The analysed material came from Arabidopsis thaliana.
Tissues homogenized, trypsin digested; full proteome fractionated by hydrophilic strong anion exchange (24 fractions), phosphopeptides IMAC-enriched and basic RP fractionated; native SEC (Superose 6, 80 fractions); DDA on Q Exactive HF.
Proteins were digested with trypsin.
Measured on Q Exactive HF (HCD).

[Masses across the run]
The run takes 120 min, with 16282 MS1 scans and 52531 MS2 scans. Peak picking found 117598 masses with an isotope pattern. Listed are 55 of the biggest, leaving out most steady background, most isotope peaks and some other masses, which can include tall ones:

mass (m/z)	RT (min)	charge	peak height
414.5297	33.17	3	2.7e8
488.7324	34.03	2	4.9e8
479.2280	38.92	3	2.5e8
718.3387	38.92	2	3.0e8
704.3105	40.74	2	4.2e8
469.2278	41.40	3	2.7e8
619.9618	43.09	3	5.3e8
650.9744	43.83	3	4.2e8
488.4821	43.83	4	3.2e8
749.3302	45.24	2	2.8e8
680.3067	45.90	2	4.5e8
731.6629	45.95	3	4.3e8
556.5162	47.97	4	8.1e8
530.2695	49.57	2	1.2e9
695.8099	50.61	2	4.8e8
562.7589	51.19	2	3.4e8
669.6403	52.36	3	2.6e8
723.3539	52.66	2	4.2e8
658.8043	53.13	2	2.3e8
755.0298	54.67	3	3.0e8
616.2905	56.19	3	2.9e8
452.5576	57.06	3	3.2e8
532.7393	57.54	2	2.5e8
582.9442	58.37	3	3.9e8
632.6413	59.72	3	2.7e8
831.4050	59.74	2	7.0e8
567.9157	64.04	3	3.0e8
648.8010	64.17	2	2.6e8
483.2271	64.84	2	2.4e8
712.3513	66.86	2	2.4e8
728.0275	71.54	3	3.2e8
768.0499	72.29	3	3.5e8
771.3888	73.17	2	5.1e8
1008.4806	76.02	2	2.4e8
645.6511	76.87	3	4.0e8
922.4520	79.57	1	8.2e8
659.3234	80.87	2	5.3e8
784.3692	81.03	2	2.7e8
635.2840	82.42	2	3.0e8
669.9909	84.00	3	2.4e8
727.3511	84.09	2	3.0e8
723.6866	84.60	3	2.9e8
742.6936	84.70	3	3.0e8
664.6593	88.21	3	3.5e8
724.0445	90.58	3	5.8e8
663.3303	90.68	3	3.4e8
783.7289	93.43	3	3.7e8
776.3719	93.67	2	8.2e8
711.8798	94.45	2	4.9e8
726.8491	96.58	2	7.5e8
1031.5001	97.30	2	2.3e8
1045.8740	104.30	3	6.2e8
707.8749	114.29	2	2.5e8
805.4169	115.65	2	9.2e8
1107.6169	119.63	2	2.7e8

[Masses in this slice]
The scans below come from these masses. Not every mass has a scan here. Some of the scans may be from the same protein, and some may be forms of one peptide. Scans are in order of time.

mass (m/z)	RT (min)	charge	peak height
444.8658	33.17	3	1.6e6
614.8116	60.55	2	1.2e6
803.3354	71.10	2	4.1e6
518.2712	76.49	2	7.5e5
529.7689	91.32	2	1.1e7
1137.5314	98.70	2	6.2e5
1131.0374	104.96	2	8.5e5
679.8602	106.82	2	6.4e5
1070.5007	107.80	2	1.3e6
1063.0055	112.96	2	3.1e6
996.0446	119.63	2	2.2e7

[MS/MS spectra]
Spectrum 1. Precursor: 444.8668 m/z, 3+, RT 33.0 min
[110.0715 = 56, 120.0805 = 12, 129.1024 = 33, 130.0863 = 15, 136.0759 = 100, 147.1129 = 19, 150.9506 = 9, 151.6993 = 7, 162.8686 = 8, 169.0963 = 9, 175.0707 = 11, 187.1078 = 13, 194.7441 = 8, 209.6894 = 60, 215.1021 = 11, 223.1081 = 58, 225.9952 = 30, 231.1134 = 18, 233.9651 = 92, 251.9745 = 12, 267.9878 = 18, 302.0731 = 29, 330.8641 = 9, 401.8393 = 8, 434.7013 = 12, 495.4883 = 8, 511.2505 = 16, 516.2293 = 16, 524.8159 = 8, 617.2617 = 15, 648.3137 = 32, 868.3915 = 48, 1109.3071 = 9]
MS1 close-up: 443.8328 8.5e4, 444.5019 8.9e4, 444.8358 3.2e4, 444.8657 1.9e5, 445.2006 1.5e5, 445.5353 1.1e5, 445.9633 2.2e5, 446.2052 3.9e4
Fragment matches: {"y1": 147.1129, "y4": 511.2505, "y5": 648.3137, "y7": 868.3915, "y7^2": 434.7013, "y8^2": 516.2293, "y10^2": 617.2617, "b2": 215.1021, "y1-H2O": 129.1024, "y1-NH3": 130.0863, "a2": 187.1078, "imm. H": 110.0715, "imm. Y": 136.0759}
Candidate: VDSYGYHSNYK
Reliability: 99%
From: Uncharacterized protein F4F15.50 (F4F15.50, Q9SV10)

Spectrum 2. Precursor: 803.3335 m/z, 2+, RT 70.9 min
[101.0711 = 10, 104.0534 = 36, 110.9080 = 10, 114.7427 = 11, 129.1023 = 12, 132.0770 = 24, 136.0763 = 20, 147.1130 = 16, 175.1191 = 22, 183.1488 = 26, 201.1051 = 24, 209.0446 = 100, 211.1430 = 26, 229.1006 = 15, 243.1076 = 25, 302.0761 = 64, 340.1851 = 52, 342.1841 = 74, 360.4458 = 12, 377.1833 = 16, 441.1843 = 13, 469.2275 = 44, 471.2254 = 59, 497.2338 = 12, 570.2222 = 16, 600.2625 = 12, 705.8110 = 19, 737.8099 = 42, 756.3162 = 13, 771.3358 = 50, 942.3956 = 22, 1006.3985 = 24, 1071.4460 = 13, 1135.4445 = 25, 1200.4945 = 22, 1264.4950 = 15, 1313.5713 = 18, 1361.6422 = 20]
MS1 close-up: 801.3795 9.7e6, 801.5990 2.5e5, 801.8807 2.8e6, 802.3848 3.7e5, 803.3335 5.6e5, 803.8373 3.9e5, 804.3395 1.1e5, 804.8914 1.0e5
Fragment matches: {"y1": 147.1130, "y3": 441.1843, "y4": 570.2222, "y5": 756.3162, "y7": 1006.3985, "y8": 1135.4445, "y9": 1264.4950, "y11^2": 737.8099, "b2": 229.1006, "b3": 342.1841, "b4": 471.2254, "b5": 600.2625, "y1-H2O": 129.1023, "y3-CH4SO": 377.1833, "y7-CH4SO": 942.3956, "y8-CH4SO": 1071.4460, "y9-CH4SO": 1200.4945, "y10-CH4SO": 1313.5713, "y11-CH4SO^2": 705.8110, "a2": 201.1051, "parent-CH4SO^2": 771.3358, "internal PLE": 340.1851, "internal PLEE": 469.2275, "imm. M": 104.0534, "imm. Y": 136.0763}
Candidate: MPLEESYWEM(ox)M(ox)K
Reliability: 99%
From: Leucine aminopeptidase 1 (LAP1, P30184)

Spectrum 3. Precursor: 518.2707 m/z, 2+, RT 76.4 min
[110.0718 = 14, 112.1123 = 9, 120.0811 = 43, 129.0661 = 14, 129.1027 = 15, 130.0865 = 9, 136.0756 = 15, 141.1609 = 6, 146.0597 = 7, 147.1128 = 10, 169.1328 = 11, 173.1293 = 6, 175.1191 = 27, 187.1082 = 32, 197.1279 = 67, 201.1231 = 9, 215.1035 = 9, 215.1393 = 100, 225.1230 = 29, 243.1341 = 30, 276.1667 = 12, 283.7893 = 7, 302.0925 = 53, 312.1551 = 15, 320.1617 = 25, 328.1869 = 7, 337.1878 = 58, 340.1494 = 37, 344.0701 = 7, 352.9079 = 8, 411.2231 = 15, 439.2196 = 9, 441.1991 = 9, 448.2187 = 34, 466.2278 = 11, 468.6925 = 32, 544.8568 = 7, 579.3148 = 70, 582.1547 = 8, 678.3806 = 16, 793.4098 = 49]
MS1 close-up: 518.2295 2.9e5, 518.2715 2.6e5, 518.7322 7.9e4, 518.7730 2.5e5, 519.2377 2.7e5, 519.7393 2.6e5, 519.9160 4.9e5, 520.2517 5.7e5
Fragment matches: {"y1": 147.1128, "y2": 337.1878, "y3": 466.2278, "y4": 579.3148, "y5": 678.3806, "y6": 793.4098, "b2": 243.1341, "y1-H2O": 129.1027, "y1-NH3": 130.0865, "y2-NH3": 320.1617, "y3-H2O": 448.2187, "b2-H2O": 225.1230, "b3-H2O": 340.1494, "b4-H2O": 439.2196, "a2": 215.1393, "internal DV-CO": 187.1082, "internal DV": 215.1035, "internal IDV": 328.1869}
Candidate: EIDVIEW(kyn)K
Reliability: 90%
From: Leucine aminopeptidase 1 (LAP1, P30184)

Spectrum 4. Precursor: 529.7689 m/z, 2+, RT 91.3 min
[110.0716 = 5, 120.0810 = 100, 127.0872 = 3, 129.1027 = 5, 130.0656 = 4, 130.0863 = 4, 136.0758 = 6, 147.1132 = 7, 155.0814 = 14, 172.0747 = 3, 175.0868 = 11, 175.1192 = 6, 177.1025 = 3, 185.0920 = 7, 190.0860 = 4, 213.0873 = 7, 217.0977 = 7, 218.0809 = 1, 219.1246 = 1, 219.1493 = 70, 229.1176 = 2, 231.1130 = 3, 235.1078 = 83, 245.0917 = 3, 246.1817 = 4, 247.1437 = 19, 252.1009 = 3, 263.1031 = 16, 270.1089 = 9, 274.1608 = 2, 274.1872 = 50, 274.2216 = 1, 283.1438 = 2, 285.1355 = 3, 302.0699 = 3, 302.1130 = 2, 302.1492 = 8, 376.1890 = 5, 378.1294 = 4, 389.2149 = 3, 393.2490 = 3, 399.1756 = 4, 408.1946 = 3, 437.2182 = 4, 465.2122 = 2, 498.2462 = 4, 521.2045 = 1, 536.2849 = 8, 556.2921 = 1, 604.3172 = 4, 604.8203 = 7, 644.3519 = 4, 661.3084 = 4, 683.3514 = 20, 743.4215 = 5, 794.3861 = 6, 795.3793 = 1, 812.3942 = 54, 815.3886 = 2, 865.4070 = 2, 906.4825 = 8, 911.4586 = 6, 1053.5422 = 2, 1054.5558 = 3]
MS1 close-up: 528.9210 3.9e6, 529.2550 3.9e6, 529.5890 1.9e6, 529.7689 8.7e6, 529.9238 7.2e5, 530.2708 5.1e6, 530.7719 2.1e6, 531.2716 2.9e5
Fragment matches: {"y1": 175.1192, "y2": 274.1872, "y3": 389.2149, "y4": 536.2849, "y5": 683.3514, "y6": 812.3942, "y7": 911.4586, "b2": 247.1437, "b3": 376.1890, "y6-H2O": 794.3861, "a2": 219.1493, "internal VE": 229.1176, "imm. F": 120.0810}
Candidate: FVEFFDVR
Reliability: 99%
From: F12A21.10 (TEL2, Q9FXE0)
Looks chimeric with: DFDPGFYVNHFVK (3+, m/z 528.92): y1 147.1132, y2 246.1817, b2 263.1031, b3 378.1294, y3 393.2490, y5 644.3519, y6 743.4215, y7 906.4825

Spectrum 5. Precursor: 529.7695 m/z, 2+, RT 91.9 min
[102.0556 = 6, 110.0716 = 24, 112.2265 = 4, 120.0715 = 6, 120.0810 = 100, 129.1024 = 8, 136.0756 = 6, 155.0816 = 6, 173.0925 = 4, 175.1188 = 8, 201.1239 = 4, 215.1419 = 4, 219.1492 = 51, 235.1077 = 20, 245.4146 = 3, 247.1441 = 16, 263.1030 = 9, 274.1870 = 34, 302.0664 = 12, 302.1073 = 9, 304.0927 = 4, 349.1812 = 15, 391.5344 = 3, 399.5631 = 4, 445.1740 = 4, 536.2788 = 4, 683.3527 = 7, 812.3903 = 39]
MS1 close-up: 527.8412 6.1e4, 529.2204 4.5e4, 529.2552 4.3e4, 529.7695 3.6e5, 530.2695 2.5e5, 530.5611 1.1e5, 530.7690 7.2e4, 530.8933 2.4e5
Same precursor as scan 4. Recurring here: scan 4's b2, y1, y2, y4, y5 and y6.
Fragment matches: {"y1": 175.1188, "y2": 274.1870, "y4": 536.2788, "y5": 683.3527, "y6": 812.3903, "b2": 247.1441, "a2": 219.1492, "internal FD-CO": 235.1077, "internal FD": 263.1030, "imm. E": 102.0556, "imm. F": 120.0810}
Candidate: FVEFFDVR
Reliability: 99%
From: F12A21.10 (TEL2, Q9FXE0)

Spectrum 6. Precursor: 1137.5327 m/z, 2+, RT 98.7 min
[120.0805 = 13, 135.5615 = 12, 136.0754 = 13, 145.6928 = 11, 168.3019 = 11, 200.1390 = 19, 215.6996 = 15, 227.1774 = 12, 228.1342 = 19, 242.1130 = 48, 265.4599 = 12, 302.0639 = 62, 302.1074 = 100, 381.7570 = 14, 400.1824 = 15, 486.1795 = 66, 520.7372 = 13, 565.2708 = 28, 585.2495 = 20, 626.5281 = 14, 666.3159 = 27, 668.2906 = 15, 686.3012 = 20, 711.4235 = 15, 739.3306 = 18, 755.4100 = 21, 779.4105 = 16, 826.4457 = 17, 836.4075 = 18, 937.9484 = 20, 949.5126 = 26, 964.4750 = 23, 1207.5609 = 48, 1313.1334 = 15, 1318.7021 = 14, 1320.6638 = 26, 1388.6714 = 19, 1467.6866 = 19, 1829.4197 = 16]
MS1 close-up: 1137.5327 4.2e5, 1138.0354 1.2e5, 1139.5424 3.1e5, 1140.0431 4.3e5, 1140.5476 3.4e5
Fragment matches: {"y5": 565.2708, "y6": 666.3159, "y7": 779.4105, "y9": 964.4750, "y11": 1207.5609, "y12": 1320.6638, "y13": 1467.6866, "y16^2": 937.9484, "b2": 228.1342, "b4": 400.1824, "a2": 200.1390, "imm. F": 120.0805, "imm. Y": 136.0754}
Candidate: NLGDPYFM(ox)INENAITGGEFR
Reliability: 90%
From: F12A21.10 (TEL2, Q9FXE0)

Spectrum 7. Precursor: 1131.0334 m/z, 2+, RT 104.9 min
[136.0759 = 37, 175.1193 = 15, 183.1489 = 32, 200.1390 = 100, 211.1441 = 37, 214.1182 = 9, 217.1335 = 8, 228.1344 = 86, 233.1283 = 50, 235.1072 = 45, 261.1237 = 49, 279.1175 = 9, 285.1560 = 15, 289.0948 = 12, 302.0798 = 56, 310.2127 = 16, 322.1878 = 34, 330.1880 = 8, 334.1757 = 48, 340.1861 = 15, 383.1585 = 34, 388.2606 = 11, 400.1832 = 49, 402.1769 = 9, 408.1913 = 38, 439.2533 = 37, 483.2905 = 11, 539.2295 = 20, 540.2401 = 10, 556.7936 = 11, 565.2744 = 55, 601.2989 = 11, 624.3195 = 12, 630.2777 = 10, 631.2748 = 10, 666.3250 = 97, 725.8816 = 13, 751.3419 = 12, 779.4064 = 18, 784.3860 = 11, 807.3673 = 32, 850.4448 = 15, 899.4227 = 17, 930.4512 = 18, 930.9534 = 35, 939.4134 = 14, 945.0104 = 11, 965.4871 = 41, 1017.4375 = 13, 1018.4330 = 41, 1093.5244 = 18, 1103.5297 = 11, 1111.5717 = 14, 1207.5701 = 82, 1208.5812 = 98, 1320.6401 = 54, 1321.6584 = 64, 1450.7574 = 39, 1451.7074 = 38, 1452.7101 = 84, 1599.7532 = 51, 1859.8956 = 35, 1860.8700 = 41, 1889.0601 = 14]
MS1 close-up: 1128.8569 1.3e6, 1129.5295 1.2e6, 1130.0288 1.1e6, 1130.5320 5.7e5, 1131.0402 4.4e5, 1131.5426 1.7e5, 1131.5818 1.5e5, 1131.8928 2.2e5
Fragment matches: {"y1": 175.1193, "y2": 322.1878, "y5": 565.2744, "y6": 666.3250, "y7": 779.4064, "y8": 850.4448, "y10": 1093.5244, "y11": 1207.5701, "y13": 1451.7074, "b2": 228.1344, "b3": 285.1560, "b4": 400.1832, "b7": 807.3673, "b4-NH3": 383.1585, "a2": 200.1390, "internal PYF": 408.1913, "internal PYFM": 539.2295, "imm. Y": 136.0759, "y11 M+1": 1208.5812, "y13 M+1": 1452.7101}
Candidate: NLGDPYFMINENAITGGEFR picked at isotope +3
Reliability: 99%
From: F12A21.10 (TEL2, Q9FXE0)

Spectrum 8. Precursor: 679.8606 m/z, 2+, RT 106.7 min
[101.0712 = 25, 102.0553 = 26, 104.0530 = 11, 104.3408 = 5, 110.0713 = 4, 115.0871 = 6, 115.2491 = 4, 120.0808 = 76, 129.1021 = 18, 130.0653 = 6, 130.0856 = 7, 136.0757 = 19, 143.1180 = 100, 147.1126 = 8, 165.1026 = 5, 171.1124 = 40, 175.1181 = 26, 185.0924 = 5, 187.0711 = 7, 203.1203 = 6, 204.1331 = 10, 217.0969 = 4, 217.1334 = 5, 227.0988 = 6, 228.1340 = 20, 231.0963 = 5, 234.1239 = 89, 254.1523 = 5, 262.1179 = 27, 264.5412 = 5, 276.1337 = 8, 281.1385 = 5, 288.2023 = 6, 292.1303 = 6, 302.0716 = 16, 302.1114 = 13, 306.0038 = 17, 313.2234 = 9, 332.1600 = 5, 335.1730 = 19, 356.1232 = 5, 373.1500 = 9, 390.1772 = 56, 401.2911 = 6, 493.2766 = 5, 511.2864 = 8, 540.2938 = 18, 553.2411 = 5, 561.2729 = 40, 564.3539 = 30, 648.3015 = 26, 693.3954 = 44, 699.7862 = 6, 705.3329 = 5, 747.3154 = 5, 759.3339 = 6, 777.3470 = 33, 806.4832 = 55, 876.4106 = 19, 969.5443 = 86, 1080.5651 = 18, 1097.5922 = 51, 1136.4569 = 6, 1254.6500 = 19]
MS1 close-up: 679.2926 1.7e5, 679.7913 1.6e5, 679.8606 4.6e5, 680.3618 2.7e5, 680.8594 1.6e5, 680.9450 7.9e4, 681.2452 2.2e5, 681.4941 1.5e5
Fragment matches: {"y1": 175.1181, "y2": 288.2023, "y3": 401.2911, "y4": 564.3539, "y5": 693.3954, "y6": 806.4832, "y7": 969.5443, "y8": 1097.5922, "b2": 262.1179, "b3": 390.1772, "b4": 553.2411, "y8-NH3": 1080.5651, "y8-H2O^2": 540.2938, "b3-NH3": 373.1500, "b5-H2O": 648.3015, "b6-H2O": 777.3470, "a2": 234.1239, "internal FQ": 276.1337, "internal QY": 292.1303, "imm. Q": 101.0712, "imm. E": 102.0553, "imm. F": 120.0808, "imm. Y": 136.0757}
Candidate: NFQYIEYLLR
Reliability: 99%
From: Expressed protein (At2g39725, Q8VZU1)

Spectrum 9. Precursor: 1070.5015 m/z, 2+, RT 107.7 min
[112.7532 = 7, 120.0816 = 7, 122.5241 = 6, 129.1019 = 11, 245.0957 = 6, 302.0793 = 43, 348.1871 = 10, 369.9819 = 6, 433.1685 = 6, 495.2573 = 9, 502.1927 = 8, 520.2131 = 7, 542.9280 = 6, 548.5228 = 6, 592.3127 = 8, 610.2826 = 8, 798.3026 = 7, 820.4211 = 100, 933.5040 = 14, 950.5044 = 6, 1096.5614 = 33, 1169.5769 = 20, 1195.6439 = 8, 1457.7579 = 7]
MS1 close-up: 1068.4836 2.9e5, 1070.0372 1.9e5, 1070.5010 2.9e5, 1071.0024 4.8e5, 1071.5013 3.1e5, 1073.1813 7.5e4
Fragment matches: {"y3": 348.1871, "y4": 495.2573, "y5": 610.2826, "y7": 820.4211, "y8": 933.5040, "y9": 1096.5614, "y10": 1195.6439, "y12": 1457.7579, "b4": 433.1685, "b5": 520.2131, "b7": 798.3026, "y1-H2O": 129.1019, "b5-H2O": 502.1927, "internal PM(ox)": 245.0957, "imm. F": 120.0816}
Candidate: TPM(ox)SSYDFVYLPIDFSNK
Reliability: 99%
From: F12A21.10 (TEL2, Q9FXE0)

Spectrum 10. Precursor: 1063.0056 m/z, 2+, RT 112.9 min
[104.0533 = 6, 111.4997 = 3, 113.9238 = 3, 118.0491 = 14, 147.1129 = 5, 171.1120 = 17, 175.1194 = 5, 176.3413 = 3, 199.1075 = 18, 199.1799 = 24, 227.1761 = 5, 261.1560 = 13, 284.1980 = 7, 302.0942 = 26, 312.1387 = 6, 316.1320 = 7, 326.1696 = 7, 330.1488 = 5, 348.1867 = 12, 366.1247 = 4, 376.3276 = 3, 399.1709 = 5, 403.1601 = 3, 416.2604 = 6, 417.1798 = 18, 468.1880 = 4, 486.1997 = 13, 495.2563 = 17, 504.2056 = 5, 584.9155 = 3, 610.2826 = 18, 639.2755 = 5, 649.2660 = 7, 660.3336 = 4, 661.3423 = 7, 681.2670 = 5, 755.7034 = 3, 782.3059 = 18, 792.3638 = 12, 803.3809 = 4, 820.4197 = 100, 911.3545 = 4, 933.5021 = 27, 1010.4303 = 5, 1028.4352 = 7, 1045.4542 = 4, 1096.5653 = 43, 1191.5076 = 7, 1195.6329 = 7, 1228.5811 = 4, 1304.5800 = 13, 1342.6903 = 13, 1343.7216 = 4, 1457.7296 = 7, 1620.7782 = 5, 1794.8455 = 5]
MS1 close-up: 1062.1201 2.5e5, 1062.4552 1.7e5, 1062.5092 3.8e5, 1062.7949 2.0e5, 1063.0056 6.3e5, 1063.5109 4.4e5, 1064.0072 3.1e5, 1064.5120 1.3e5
Fragment matches: {"y1": 147.1129, "y2": 261.1560, "y3": 348.1867, "y4": 495.2563, "y5": 610.2826, "y7": 820.4197, "y8": 933.5021, "y9": 1096.5653, "y10": 1195.6329, "y11": 1342.6903, "y12": 1457.7296, "y13": 1620.7782, "y15": 1794.8455, "b2": 199.1075, "b3": 330.1488, "b4": 417.1798, "b5": 504.2056, "b7": 782.3059, "b9": 1028.4352, "b10": 1191.5076, "b11": 1304.5800, "b3-H2O": 312.1387, "b4-H2O": 399.1709, "b5-H2O": 486.1997, "b6-H2O": 649.2660, "b8-H2O": 911.3545, "b9-H2O": 1010.4303, "a2": 171.1120, "internal PMS": 316.1320, "internal PID": 326.1696, "imm. M": 104.0533}
Candidate: TPMSSYDFVYLPIDFSNK picked at isotope +1
Reliability: 99%
From: F12A21.10 (TEL2, Q9FXE0)

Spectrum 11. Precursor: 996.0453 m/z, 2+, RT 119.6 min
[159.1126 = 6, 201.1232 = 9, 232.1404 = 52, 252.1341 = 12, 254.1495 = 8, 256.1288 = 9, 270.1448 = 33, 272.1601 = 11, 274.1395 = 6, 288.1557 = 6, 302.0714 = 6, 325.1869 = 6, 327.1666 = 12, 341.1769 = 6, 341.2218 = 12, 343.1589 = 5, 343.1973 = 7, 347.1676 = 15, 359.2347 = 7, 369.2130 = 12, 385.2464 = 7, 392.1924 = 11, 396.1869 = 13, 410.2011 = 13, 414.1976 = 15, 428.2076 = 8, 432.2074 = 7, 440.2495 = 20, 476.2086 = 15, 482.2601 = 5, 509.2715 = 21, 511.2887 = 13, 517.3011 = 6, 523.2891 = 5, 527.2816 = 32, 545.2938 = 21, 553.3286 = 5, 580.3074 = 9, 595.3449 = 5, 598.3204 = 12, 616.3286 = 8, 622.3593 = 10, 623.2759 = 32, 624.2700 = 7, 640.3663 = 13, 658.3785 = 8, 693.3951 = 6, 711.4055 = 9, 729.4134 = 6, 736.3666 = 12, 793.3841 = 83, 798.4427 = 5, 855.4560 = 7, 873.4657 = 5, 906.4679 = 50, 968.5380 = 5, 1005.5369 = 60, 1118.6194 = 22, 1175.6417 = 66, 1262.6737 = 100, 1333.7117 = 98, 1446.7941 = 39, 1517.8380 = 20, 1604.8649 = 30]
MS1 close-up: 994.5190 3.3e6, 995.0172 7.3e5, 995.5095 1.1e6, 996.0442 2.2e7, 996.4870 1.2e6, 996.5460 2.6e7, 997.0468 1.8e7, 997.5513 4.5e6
Fragment matches: {"y2": 232.1404, "y3": 347.1676, "y4": 476.2086, "y5": 623.2759, "y6": 736.3666, "y7": 793.3841, "y8": 906.4679, "y9": 1005.5369, "y10": 1118.6194, "y11": 1175.6417, "y12": 1262.6737, "y13": 1333.7117, "y14": 1446.7941, "y15": 1517.8380, "y16": 1604.8649, "b2": 201.1232, "b3": 288.1557, "b6": 545.2938, "b7": 658.3785, "b8": 729.4134, "b10": 873.4657, "b3-H2O": 270.1448, "b4-H2O": 369.2130, "b6-H2O": 527.2816, "b7-H2O": 640.3663, "b8-H2O": 711.4055, "b9-H2O": 798.4427, "b10-H2O": 855.4560, "b11-H2O": 968.5380, "a6": 517.3011, "internal SAL-H2O": 254.1495, "internal SSV-H2O": 256.1288, "internal SAL": 272.1601, "internal SSV": 274.1395, "internal SALA": 343.1973}
Candidate: LSSVSALASGIVLGLFEDGR
Reliability: 99%
From: Leucine aminopeptidase 1 (LAP1, P30184)

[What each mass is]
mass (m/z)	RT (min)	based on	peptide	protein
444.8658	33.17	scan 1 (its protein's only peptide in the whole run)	VDSYGYHSNYK	F4F15.50 (rests on one peptide)
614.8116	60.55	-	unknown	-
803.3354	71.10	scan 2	MPLEESYWEM(ox)M(ox)K	LAP1
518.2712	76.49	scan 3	EIDVIEW(kyn)K	LAP1
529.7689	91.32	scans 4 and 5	FVEFFDVR	TEL2
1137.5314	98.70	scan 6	NLGDPYFM(ox)INENAITGGEFR	TEL2
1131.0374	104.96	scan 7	NLGDPYFMINENAITGGEFR picked at isotope +3	TEL2
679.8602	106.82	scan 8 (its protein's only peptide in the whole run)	NFQYIEYLLR	Expressed protein (Q8VZU1) (rests on one peptide)
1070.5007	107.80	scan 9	TPM(ox)SSYDFVYLPIDFSNK	TEL2
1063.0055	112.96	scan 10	TPMSSYDFVYLPIDFSNK picked at isotope +1	TEL2
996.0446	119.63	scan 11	LSSVSALASGIVLGLFEDGR	LAP1

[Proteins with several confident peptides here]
- Scans 2, 3 and 11: 3 peptides of Leucine aminopeptidase 1 (LAP1, P30184). These scans cover residues 24-31, 145-164 and 441-452 of its 520 residues.
- Scans 4, 5, 6, 7, 9 and 10: 3 peptides of F12A21.10 (TEL2, Q9FXE0). These scans cover residues 223-230, 314-333 and 375-392 of its 527 residues.